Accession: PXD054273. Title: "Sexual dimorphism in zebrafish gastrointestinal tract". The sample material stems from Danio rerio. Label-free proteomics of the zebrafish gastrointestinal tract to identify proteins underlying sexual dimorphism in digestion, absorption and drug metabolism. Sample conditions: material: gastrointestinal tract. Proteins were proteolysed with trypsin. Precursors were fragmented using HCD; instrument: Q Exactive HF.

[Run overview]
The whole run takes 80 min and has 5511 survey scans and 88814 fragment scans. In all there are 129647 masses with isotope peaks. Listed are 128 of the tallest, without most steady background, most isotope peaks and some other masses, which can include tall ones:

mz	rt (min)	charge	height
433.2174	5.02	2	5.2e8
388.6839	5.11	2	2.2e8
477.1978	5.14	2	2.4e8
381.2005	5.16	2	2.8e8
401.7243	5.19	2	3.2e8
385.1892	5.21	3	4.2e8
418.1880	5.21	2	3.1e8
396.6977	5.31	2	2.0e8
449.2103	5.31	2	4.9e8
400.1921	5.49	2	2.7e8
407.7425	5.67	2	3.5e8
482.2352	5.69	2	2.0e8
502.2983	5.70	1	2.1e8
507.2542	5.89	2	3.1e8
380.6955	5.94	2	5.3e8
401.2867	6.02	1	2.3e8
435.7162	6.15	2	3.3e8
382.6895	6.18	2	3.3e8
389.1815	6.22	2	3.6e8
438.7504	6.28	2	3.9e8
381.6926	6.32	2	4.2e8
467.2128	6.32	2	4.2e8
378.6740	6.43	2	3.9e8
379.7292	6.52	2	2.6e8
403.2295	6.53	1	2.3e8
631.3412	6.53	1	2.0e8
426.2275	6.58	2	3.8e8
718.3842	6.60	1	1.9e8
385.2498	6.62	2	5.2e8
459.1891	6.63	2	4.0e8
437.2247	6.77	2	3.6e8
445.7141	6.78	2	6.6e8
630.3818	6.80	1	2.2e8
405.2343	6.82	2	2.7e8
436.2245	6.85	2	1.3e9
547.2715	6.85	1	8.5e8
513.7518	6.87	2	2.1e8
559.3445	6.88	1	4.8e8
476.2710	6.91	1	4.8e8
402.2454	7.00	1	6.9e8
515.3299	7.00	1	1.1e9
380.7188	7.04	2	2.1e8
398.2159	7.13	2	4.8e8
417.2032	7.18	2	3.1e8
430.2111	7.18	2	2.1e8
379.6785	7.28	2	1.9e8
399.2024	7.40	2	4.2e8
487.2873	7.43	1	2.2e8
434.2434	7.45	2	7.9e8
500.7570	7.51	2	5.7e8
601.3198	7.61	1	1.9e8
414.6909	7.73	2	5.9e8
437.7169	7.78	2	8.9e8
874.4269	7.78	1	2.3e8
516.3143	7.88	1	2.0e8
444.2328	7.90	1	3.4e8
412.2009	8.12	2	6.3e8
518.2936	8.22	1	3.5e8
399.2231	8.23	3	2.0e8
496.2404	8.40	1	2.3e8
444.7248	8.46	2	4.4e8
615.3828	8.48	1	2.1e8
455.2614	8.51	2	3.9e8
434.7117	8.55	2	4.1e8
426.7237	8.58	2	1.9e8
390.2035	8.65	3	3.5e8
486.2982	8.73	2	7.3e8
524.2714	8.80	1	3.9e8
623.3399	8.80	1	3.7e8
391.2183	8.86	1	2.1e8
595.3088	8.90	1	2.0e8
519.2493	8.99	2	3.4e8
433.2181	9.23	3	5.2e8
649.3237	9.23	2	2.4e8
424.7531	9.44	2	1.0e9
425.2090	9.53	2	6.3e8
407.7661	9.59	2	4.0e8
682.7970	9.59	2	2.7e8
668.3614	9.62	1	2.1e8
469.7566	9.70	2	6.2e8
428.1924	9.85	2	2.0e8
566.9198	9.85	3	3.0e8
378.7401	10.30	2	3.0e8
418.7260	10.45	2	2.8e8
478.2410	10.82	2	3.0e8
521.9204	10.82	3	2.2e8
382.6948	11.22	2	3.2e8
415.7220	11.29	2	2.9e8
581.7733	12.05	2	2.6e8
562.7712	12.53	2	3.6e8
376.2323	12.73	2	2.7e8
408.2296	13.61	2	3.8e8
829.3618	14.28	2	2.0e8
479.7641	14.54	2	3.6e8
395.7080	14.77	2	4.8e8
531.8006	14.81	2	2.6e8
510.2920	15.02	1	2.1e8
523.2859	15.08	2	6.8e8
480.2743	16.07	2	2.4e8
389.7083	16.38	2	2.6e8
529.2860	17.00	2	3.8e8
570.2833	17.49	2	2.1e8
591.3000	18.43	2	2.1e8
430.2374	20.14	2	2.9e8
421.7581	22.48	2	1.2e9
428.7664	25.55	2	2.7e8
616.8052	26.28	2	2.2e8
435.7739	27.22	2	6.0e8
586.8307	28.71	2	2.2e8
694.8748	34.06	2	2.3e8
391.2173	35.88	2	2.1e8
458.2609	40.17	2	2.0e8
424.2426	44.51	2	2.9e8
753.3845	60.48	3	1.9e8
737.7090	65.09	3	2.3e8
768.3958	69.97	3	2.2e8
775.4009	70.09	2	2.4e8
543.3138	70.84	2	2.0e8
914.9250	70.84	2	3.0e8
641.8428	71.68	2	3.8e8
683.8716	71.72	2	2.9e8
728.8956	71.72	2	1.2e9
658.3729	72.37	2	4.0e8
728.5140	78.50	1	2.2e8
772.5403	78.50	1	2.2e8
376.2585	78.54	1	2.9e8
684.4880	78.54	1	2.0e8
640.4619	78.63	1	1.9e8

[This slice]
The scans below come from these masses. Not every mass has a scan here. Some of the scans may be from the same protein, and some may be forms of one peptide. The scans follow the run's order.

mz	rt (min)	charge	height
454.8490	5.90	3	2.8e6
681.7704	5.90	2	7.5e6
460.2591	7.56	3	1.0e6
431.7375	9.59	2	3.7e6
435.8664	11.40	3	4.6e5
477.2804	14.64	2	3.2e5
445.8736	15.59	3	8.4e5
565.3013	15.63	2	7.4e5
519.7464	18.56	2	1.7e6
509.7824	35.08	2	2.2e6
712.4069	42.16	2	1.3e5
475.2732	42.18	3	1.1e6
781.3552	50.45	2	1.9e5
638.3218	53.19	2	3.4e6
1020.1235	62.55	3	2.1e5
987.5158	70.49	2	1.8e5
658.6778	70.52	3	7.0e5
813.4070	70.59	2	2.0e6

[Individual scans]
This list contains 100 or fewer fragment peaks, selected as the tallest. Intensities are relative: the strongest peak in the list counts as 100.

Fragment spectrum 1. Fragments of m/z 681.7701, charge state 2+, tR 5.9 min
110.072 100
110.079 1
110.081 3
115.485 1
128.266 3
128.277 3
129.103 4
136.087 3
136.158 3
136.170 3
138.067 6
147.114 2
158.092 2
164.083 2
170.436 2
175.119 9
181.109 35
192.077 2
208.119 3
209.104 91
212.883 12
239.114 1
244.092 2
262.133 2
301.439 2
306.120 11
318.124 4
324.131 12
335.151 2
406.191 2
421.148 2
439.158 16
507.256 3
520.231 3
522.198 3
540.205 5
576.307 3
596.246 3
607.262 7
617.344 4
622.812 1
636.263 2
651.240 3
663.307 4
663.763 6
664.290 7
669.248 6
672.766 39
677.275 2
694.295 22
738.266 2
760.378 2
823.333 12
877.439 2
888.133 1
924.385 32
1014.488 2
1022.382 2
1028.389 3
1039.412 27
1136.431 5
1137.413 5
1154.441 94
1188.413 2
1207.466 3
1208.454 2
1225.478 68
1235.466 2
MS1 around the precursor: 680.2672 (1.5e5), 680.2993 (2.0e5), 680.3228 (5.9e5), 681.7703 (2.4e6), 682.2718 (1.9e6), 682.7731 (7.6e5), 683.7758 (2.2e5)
Annotation:
175.119	y1 +R
335.151	y2 +C[+57.0215]
406.191	y3 +A
520.231	y4 +N
607.262	y5 +S
694.295	y6 +S
823.333	y7 +E
924.385	y8 +T
1039.412	y9 +D
1154.441	y10 +D
1225.478	y11 +A
209.104	b2 +HA
324.131	b3 +D
439.158	b4 +D
540.205	b5 +T
669.248	b6 +E
1028.389	b10
158.092	y1-NH3
318.124	y2-NH3
677.275	y6-NH3
1022.382	y9-NH3
1136.431	y10-H2O
1137.413	y10-NH3
1207.466	y11-H2O
1208.454	y11-NH3
306.120	b3-H2O
421.148	b4-H2O
522.198	b5-H2O
651.240	b6-H2O
738.266	b7-H2O
181.109	a2
672.766	precursor-H2O++
110.072	H immonium
Call: HADDTESSNAC[+57.0215]R 0.99

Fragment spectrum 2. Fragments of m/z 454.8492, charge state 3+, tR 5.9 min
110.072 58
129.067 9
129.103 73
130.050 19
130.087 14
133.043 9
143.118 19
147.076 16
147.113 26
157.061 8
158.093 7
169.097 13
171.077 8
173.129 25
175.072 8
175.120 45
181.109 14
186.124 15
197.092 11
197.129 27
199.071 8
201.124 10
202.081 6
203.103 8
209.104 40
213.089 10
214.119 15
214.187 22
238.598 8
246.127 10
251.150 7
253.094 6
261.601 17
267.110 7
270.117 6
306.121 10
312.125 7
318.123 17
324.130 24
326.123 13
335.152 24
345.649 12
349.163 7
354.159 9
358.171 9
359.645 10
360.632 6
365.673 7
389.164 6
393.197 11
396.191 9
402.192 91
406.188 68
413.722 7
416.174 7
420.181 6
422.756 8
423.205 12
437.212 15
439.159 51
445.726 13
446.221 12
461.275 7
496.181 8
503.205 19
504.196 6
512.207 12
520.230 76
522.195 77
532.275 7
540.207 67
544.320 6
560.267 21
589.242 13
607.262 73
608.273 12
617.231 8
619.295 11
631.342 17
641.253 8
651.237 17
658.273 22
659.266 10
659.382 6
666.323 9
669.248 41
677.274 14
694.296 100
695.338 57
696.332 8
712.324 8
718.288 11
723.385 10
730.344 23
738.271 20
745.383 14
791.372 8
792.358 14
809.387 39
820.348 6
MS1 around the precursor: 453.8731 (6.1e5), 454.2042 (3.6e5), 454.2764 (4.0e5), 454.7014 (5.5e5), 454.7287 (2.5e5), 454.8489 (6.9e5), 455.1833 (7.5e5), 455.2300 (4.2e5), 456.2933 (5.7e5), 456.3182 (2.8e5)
Same neutral mass as scan 1, at another charge and at about the same time. The peaks in common include scan 1's b5, b6, y1, y2, y3, y4, y5 and y6.
Annotation:
175.120	y1 +R
335.152	y2 +C[+57.0215]
406.188	y3 +A
520.230	y4 +N
607.262	y5 +S
694.296	y6 +S
209.104	b2 +HA
324.130	b3 +D
439.159	b4 +D
540.207	b5 +T
669.248	b6 +E
158.093	y1-NH3
318.123	y2-NH3
389.164	y3-NH3
503.205	y4-NH3
677.274	y6-NH3
306.121	b3-H2O
522.195	b5-H2O
261.601	b5-H2O++
651.237	b6-H2O
326.123	b6-H2O++
738.271	b7-H2O
181.109	a2
641.253	a6
147.076	internal SS-CO
157.061	internal SS-H2O
175.072	internal SS
202.081	internal SN
110.072	H immonium
133.043	C(cam) immonium
Call: HADDTESSNAC[+57.0215]R 0.99

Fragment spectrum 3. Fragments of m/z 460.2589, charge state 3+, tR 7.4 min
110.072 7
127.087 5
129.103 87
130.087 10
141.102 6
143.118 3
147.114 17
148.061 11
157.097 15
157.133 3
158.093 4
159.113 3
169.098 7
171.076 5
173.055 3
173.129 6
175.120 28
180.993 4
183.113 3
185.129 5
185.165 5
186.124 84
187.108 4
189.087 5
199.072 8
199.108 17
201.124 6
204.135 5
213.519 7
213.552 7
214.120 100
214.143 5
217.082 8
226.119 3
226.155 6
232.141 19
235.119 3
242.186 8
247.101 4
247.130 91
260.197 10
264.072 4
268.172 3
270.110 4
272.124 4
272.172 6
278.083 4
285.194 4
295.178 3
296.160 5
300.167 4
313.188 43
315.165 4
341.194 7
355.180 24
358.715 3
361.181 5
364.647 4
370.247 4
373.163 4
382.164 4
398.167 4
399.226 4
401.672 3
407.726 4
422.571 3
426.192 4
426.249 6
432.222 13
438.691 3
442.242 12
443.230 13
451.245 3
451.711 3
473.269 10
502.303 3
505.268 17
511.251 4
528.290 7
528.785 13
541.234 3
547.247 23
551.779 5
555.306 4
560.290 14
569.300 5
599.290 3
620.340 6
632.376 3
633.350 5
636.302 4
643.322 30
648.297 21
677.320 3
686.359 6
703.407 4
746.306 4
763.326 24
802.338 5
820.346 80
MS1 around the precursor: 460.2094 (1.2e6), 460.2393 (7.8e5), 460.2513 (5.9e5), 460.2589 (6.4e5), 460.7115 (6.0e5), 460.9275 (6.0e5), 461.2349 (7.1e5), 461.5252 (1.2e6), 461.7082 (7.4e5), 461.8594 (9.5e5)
Annotation:
147.114	y1 +K
260.197	y2 +I
399.226	y6++
505.268	y8++ +PD
569.300	y9++ +Q
633.350	y10++ +K
242.186	b2 +IK
370.247	b3 +Q
560.290	b9++
129.103	y1-H2O
130.087	y1-NH3
473.269	y8-CH4SO++
551.779	b9-NH3++
110.072	H immonium
Call: IKQPDM[+15.9949]HRPIK 0.90

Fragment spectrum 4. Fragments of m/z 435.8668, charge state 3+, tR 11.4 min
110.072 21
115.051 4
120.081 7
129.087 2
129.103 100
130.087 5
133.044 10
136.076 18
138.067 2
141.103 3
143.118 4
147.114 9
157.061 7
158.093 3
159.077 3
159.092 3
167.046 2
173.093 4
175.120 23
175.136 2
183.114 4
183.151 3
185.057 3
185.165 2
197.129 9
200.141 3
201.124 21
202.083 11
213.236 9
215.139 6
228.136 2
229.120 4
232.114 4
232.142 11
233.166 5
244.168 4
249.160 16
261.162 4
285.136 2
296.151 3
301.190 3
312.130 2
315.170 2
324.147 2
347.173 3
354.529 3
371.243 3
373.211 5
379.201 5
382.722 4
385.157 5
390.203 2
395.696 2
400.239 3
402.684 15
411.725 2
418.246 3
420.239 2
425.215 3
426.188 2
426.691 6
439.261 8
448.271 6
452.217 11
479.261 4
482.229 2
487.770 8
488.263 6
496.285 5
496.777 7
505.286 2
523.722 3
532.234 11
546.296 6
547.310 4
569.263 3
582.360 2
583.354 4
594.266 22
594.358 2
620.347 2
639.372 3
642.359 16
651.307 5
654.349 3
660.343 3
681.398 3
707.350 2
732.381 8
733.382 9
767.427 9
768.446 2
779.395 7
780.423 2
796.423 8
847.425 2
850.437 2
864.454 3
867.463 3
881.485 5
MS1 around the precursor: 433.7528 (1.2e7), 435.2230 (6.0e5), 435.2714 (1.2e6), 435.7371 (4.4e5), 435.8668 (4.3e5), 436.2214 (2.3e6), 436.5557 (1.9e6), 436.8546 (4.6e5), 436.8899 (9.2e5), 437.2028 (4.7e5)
Annotation:
175.120	y1 +R
232.142	y2 +G
347.173	y3 +N[+0.9840]
402.684	y7++
452.217	y8++ +V
532.234	y9++ +C[+57.0215]
158.093	y1-NH3
523.722	y9-NH3++
385.157	b3-H2O
215.139	a2
133.044	C(cam) immonium
Call: ELC[+57.0215]VADRDN[+0.9840]GR 0.65

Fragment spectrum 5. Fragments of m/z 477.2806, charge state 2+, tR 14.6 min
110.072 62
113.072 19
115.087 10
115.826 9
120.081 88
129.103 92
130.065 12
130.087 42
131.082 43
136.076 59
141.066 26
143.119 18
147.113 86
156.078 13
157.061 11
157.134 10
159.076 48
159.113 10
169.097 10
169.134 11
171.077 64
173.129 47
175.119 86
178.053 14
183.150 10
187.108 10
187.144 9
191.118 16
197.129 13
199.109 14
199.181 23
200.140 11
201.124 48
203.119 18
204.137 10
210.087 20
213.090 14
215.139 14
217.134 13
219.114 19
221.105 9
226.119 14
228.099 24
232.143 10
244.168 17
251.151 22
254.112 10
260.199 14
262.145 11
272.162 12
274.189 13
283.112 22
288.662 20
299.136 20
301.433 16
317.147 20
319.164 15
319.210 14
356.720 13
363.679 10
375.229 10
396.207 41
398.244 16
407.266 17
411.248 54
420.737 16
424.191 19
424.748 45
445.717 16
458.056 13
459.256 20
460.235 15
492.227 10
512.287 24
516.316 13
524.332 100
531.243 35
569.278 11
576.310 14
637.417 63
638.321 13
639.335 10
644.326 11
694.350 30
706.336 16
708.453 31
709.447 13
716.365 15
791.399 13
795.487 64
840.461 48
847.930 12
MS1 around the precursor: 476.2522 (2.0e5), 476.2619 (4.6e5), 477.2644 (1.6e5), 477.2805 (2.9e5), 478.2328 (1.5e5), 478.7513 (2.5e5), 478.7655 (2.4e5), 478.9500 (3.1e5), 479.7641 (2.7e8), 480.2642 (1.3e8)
Annotation:
175.119	y1 +R
274.189	y2 +V
411.248	y3 +H
524.332	y4 +L
637.417	y5 +I
319.210	y5++
708.453	y6 +A
795.487	y7 +S
398.244	y7++
159.076	b2 +GT
317.147	b4 +SA
141.066	b2-H2O
228.099	b3-H2O
299.136	b4-H2O
131.082	a2
272.162	internal SAI
110.072	H immonium
Call: GTSAILHVR 0.99

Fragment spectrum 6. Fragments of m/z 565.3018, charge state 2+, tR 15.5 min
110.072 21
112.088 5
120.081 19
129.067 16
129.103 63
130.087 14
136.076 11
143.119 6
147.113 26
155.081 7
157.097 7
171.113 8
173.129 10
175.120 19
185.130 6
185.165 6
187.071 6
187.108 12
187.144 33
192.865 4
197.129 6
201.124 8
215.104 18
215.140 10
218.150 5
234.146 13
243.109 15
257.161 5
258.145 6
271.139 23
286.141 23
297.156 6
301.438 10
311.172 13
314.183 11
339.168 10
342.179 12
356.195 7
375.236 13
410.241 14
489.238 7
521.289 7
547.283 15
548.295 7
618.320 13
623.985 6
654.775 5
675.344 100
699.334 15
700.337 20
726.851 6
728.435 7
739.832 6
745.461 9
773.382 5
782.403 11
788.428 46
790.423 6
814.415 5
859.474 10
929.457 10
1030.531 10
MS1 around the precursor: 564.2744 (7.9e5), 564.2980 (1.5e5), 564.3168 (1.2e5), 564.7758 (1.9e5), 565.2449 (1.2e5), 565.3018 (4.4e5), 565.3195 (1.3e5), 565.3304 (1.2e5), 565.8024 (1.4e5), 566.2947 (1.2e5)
Annotation:
175.120	y1 +R
375.236	y3 +TV
547.283	y5 +GD
618.320	y6 +A
675.344	y7 +G
788.428	y8 +L
859.474	y9 +A
1030.531	y11 +GN
157.097	b2 +VG
271.139	b3 +N
342.179	b4 +A
257.161	y2-NH3
129.103	a2
314.183	a4
243.109	internal GNA
356.195	internal GNAL
112.088	R-NH3 immonium
Call: VGNALGAGDTVR 0.99

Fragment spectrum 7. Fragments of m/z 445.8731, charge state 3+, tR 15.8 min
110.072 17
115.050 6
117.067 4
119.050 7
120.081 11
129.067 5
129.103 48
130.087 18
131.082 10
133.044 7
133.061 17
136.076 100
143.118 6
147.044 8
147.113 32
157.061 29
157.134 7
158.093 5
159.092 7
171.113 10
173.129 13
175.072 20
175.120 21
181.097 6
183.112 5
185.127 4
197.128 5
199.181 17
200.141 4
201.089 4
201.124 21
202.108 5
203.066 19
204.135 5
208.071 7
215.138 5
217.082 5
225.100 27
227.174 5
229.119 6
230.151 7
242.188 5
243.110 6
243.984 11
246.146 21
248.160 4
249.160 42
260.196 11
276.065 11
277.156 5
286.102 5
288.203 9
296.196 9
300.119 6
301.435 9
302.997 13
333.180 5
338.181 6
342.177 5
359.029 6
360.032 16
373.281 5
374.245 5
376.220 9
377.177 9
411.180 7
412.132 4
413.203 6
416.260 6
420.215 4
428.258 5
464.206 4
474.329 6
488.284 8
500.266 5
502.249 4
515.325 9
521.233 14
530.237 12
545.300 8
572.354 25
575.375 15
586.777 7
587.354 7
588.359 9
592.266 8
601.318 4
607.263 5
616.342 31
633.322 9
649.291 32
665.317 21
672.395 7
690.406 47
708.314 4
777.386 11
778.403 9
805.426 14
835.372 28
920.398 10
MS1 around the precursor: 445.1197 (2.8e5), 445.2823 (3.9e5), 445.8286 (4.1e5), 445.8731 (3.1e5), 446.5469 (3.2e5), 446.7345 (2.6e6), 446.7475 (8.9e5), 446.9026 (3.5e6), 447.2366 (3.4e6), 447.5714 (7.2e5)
Annotation:
175.120	y1 +R
377.177	y3 +SD
464.206	y4 +S
521.233	y5 +G
592.266	y6 +A
649.291	y7 +G
835.372	y8 +W
530.237	y10++ +SH
586.777	y11++ +I
277.156	b2 +YI
158.093	y1-NH3
249.160	a2
338.181	internal ISH
411.180	internal SHW
110.072	H immonium
136.076	Y immonium
159.092	W immonium
Call: YISHWGAGSSDR 0.99

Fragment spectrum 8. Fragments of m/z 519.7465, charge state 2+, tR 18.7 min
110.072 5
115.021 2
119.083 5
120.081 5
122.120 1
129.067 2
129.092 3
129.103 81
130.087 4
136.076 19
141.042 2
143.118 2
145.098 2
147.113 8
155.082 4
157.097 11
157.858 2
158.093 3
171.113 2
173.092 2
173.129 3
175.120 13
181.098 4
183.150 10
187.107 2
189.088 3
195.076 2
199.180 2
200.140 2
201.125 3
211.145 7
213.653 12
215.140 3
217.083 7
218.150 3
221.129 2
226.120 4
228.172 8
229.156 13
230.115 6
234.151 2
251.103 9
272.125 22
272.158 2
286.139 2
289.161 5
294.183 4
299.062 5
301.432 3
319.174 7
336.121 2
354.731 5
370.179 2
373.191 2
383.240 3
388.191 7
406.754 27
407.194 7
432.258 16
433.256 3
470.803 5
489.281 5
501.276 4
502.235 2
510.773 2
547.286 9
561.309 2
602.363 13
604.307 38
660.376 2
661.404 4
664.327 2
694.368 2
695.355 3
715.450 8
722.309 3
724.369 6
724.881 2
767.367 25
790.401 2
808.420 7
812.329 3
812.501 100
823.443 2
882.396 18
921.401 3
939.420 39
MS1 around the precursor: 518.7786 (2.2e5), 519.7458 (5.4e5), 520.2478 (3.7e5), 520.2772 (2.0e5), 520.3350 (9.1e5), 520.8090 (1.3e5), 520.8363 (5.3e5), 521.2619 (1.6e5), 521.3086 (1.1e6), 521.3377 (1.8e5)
Annotation:
175.120	y1 +R
319.174	y3 +SG
432.258	y4 +I
547.286	y5 +D
604.307	y6 +G
767.367	y7 +Y
882.396	y8 +D
939.420	y9 +G
157.097	b2 +VG
272.125	b3 +D
158.093	y1-NH3
921.401	y9-H2O
129.103	a2
173.129	internal IS-CO
201.125	internal IS
286.139	internal GDI
336.121	internal GDY
136.076	Y immonium
Call: VGDYGDISGR 0.99

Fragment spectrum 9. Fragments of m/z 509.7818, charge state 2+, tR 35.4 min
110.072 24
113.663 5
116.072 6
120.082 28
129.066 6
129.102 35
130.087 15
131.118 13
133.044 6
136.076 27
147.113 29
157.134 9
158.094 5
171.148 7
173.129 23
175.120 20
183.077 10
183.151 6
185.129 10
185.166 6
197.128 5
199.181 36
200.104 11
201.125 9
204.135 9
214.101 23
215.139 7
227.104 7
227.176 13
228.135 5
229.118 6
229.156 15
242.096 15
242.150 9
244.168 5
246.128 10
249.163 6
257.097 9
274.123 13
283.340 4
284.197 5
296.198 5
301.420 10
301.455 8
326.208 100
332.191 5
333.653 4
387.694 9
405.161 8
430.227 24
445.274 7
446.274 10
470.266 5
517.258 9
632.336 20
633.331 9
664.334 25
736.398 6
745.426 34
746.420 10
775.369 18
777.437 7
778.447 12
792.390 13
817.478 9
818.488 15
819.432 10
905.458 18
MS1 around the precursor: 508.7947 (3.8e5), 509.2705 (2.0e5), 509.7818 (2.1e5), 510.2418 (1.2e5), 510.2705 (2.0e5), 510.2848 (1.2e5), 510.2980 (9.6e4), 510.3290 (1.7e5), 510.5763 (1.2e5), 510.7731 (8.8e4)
Annotation:
147.113	y1 +K
204.135	y2 +G
430.227	y4 +PE
517.258	y5 +S
664.334	y6 +F
792.390	y7 +Q
905.458	y8 +L
227.176	b2 +IL
129.102	y1-H2O
130.087	y1-NH3
775.369	y7-NH3
387.694	y7-H2O++
199.181	a2
120.082	F immonium
Call: ILQFSPEGK 0.99

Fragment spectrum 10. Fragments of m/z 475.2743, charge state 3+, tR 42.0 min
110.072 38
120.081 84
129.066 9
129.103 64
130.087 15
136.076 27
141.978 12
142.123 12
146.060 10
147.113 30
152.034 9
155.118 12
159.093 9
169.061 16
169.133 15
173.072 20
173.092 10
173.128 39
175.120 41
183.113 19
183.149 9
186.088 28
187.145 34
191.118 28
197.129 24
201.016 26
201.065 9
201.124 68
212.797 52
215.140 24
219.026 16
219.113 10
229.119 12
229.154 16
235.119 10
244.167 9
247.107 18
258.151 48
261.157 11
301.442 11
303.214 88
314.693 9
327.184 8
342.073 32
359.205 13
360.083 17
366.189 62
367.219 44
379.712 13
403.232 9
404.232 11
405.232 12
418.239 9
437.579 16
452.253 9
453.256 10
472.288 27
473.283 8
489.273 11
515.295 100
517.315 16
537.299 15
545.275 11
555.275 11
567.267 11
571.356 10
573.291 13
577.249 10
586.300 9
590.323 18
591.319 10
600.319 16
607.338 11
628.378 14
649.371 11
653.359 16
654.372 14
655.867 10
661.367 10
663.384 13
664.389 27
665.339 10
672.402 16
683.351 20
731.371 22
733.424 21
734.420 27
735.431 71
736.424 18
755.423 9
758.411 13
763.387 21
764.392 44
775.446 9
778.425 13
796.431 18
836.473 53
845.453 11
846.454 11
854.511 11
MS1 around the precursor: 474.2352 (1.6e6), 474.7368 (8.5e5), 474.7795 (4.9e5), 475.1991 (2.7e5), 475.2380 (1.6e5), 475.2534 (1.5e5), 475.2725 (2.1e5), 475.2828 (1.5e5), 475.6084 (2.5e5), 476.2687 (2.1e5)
Annotation:
175.120	y1 +R
303.214	y2 +K
418.239	y3 +D
515.295	y4 +P
258.151	y4++
628.378	y5 +L
314.693	y5++
775.446	y6 +F
607.338	y10++
655.867	y11++ +P
437.579	y11+++
649.371	b6
796.431	b7 +F
758.411	y6-NH3
379.712	y6-NH3++
778.425	b7-H2O
183.149	a2
683.351	internal PHSLTF
110.072	H immonium
120.081	F immonium
Call: IPHSLTFLPDKR 0.99

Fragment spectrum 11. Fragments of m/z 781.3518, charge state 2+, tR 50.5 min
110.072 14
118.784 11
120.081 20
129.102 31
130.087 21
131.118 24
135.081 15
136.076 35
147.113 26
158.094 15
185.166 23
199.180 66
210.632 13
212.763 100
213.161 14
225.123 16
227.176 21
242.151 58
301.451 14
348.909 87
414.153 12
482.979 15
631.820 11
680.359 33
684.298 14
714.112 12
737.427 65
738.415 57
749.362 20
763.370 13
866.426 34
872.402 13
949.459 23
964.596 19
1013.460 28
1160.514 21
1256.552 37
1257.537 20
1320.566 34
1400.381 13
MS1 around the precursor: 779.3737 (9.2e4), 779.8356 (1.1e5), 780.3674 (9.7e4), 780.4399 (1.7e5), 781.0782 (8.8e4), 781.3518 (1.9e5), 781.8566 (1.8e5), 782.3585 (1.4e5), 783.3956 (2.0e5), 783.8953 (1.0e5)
Annotation:
147.113	y1 +K
680.359	y6
866.426	y8 +AD
1013.460	y9 +M[+15.9949]
1160.514	y10 +F
1320.566	y11 +C[+57.0215]
242.151	b2 +IQ
129.102	y1-H2O
130.087	y1-NH3
949.459	y9-CH4SO
225.123	b2-NH3
749.362	precursor-CH4SO++
120.081	F immonium
Call: IQC[+57.0215]FM[+15.9949]ADTGEFVK 0.90

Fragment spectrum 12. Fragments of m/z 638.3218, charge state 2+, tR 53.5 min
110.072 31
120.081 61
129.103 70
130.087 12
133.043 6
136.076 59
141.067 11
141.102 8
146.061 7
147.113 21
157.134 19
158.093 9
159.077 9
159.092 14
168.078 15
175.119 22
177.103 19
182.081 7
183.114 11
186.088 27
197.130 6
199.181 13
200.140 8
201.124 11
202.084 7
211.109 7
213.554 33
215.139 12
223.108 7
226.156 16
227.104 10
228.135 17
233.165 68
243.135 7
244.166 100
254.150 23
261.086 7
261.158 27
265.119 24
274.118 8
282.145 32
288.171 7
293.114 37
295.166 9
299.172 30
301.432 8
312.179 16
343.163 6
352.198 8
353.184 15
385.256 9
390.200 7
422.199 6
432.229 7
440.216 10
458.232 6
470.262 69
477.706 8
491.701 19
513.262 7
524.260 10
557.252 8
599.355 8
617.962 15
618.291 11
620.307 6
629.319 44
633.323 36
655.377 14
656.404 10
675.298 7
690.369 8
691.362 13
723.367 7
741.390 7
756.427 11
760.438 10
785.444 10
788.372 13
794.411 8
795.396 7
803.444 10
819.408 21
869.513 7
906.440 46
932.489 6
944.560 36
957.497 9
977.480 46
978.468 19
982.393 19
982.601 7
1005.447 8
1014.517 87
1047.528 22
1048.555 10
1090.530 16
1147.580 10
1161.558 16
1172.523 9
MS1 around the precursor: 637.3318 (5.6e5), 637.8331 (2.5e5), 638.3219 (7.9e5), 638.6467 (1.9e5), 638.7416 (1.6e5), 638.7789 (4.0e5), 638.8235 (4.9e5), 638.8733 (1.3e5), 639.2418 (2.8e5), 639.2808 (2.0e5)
Annotation:
147.113	y1 +K
244.166	y2 +P
470.262	y4 +PE
633.323	y5 +Y
819.408	y6 +W
906.440	y7 +S
977.480	y8 +A
1147.580	y10 +GI
186.088	b2 +QG
299.172	b3 +I
129.103	y1-H2O
130.087	y1-NH3
226.156	y2-H2O
168.078	b2-H2O
282.145	b3-NH3
352.198	b4-H2O
353.184	b4-NH3
440.216	b5-NH3
788.372	b7-H2O
158.093	a2
629.319	precursor-H2O++
136.076	Y immonium
159.092	W immonium
Call: QGIASWYPEPK 0.99

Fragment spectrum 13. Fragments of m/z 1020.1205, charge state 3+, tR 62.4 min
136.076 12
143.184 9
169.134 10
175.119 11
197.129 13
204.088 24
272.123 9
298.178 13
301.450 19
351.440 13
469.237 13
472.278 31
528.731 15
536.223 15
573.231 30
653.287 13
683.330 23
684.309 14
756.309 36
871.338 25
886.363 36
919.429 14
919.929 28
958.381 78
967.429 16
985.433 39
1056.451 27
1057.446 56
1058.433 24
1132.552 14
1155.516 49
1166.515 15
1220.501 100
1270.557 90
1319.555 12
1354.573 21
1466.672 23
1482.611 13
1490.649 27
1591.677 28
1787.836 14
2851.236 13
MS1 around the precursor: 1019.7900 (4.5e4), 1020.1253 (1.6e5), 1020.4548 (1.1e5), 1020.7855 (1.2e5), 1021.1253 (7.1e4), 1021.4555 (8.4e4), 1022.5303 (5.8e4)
Annotation:
175.119	y1 +R
536.223	y4 +C[+57.0215]NS
756.309	y6 +GY
871.338	y7 +D
958.381	y8 +S
1057.446	y9 +V
1220.501	y10 +Y
1319.555	y11 +V
1490.649	y13 +GN
1591.677	y14 +T
1787.836	y16 +PV
573.231	b4
886.363	b7 +PTD
985.433	b8 +V
1056.451	b9 +A
528.731	b9++
1155.516	b10 +V
1270.557	b11 +D
684.309	b12++ +P
1466.672	b13 +V
919.429	b17++
169.134	internal PV-CO
197.129	internal PV
298.178	internal PVT
469.237	internal PVTGN
136.076	Y immonium
919.929	b17++ isotope
Call: HFC[+57.0215]QPTDVAVDPVTGNVYVSDGYC[+57.0215]NSR with an M+1 precursor 0.99

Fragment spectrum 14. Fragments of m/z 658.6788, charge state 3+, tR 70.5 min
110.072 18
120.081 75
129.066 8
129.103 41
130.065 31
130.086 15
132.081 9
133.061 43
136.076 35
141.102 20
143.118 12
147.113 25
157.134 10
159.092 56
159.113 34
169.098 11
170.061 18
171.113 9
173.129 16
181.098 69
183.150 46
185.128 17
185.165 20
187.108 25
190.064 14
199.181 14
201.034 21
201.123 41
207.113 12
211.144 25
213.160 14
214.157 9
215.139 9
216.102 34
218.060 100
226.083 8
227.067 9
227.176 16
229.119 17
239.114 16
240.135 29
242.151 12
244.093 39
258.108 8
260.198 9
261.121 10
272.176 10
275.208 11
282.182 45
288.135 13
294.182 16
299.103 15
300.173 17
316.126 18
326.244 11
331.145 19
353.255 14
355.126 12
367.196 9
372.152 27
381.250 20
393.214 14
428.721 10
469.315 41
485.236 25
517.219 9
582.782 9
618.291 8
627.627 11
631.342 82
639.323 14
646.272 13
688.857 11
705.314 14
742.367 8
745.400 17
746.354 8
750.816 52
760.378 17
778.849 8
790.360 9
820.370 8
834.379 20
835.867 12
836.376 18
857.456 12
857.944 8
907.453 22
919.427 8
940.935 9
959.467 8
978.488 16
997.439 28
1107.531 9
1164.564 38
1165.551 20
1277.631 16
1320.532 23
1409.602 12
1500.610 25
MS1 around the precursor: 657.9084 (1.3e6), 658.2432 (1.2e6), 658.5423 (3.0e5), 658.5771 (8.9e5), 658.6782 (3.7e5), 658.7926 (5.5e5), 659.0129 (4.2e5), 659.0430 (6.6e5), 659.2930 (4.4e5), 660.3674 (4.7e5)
Annotation:
147.113	y1 +K
275.208	y2 +K
631.342	y6
760.378	y7 +E
907.453	y8 +F
978.488	y9 +A
1107.531	y10 +E
1164.564	y11 +G
582.782	y11++
1277.631	y12 +L
639.323	y12++
688.857	y13++ +V
745.400	y14++ +L
244.093	b2 +DQ
372.152	b3 +Q
485.236	b4 +L
129.103	y1-H2O
130.086	y1-NH3
187.108	y3-NH3++
742.367	y7-H2O
857.456	y16-NH3++
226.083	b2-H2O
227.067	b2-NH3
355.126	b3-NH3
258.108	internal GEA
326.244	internal LLV
120.081	F immonium
Call: DQQLLVLGEAFEPGSDKK 0.99

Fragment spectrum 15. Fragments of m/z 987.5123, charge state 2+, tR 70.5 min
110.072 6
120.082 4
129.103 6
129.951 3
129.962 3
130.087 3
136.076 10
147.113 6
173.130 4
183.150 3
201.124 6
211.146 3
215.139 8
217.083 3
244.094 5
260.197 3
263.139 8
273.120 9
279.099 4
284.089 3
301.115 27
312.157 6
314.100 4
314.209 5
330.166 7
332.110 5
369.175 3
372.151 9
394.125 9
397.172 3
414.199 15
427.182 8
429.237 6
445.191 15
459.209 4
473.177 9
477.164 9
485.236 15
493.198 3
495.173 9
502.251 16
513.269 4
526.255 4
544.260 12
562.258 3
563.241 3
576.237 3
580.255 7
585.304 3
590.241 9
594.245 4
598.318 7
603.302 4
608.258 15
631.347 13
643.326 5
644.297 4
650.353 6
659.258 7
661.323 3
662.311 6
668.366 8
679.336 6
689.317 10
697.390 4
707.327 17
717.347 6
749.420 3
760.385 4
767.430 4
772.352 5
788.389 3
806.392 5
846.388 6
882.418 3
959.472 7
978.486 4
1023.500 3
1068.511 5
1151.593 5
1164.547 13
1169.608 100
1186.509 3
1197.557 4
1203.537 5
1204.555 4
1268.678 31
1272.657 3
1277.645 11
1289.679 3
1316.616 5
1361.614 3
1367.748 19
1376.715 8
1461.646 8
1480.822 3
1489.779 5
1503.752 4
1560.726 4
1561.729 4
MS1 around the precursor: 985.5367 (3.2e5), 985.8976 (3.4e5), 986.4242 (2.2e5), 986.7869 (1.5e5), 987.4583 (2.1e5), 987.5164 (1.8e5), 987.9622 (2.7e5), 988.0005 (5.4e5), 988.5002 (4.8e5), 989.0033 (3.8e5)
The same neutral mass as scan 14, at another charge and at about the same time. Shared peaks include that scan's b3, b4, y1, y6, y7, y9, y11 and y12.
Annotation:
147.113	y1 +K
631.347	y6
760.385	y7 +E
978.486	y9 +AF
1164.547	y11 +GE
1277.645	y12 +L
1376.715	y13 +V
1489.779	y14 +L
244.094	b2 +DQ
372.151	b3 +Q
485.236	b4 +L
598.318	b5 +L
697.390	b6 +V
129.103	y1-H2O
130.087	y1-NH3
120.082	F immonium
Call: DQQLLVLGEAFEPGSDKK 0.90

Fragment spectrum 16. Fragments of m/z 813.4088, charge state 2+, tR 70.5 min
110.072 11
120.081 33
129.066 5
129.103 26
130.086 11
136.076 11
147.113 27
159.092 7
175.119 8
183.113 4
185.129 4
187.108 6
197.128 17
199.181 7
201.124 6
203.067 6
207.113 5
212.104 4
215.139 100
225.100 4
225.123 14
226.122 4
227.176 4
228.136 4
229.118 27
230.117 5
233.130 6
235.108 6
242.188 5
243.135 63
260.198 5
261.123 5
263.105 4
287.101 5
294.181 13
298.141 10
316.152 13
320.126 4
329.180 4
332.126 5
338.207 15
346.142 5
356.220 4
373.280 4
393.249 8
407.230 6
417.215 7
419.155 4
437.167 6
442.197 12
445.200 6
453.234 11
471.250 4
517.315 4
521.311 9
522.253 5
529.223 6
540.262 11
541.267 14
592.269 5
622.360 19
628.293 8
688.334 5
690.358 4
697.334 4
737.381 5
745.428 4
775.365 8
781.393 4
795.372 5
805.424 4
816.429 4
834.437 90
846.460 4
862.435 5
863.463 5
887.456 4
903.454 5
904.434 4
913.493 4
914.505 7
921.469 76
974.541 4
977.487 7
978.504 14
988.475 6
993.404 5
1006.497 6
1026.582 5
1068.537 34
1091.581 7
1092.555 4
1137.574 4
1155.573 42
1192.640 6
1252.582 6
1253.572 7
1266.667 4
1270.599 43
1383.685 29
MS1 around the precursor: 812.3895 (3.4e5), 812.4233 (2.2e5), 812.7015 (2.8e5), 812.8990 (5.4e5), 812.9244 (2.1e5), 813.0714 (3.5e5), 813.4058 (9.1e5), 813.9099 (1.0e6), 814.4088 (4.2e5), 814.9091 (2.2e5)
Annotation:
147.113	y1 +K
294.181	y2 +F
393.249	y3 +V
521.311	y4 +Q
622.360	y5 +T
737.381	y6 +D
834.437	y7 +P
921.469	y8 +S
1068.537	y9 +F
1155.573	y10 +S
1270.599	y11 +D
1383.685	y12 +L
243.135	b2 +EI
356.220	b3 +L
471.250	b4 +D
129.103	y1-H2O
130.086	y1-NH3
816.429	y7-H2O
903.454	y8-H2O
904.434	y8-NH3
1252.582	y11-H2O
1253.572	y11-NH3
225.123	b2-H2O
338.207	b3-H2O
453.234	b4-H2O
540.262	b5-H2O
215.139	a2
199.181	internal IL-CO
201.124	internal LD-CO
203.067	internal DS
207.113	internal SF-CO
227.176	internal IL
228.136	internal QV
229.118	internal LD
235.108	internal SF
298.141	internal LDS-H2O
316.152	internal LDS
329.180	internal TQV
437.167	internal DSFS
442.197	internal PDTQ
541.267	internal PDTQV
688.334	internal PDTQVF
120.081	F immonium
Call: EILDSFSPDTQVFK 0.99

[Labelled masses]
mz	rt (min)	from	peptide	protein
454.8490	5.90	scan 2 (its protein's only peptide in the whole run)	HADDTESSNAC[+57.0215]R	leprot (rests on one peptide)
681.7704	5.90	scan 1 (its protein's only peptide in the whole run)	HADDTESSNAC[+57.0215]R	leprot (rests on one peptide)
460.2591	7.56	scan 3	IKQPDM[+15.9949]HRPIK	slc7a8a
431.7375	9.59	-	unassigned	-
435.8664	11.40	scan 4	ELC[+57.0215]VADRDN[+0.9840]GR (uncertain)	pam, if the peptide is right
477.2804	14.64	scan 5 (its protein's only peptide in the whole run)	GTSAILHVR	itga5 (rests on one peptide)
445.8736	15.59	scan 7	YISHWGAGSSDR	pam
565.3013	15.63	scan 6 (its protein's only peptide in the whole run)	VGNALGAGDTVR	slc47a1 (rests on one peptide)
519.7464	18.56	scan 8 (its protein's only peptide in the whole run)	VGDYGDISGR	Cathepsin Z (A0A8M1RDC6) (rests on one peptide)
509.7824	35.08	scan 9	ILQFSPEGK	pam
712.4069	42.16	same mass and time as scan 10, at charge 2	IPHSLTFLPDKR	pam
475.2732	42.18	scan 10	IPHSLTFLPDKR	pam
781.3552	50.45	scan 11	IQC[+57.0215]FM[+15.9949]ADTGEFVK	pam
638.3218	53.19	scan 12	QGIASWYPEPK	me3
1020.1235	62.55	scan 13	HFC[+57.0215]QPTDVAVDPVTGNVYVSDGYC[+57.0215]NSR with an M+1 precursor	pam
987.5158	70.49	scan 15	DQQLLVLGEAFEPGSDKK	pam
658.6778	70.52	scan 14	DQQLLVLGEAFEPGSDKK	pam
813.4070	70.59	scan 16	EILDSFSPDTQVFK	pam

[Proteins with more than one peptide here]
- Scans 7, 9, 10, 11, 13, 14, 15 and 16: 7 peptides of Peptidyl-glycine alpha-amidating monooxygenase isoform X1 (pam, A0A8M2B2D2). These scans cover residues 605-670, 678-689, 701-713 and 763-776 of its 1010 residues. Scan 4 may belong here too.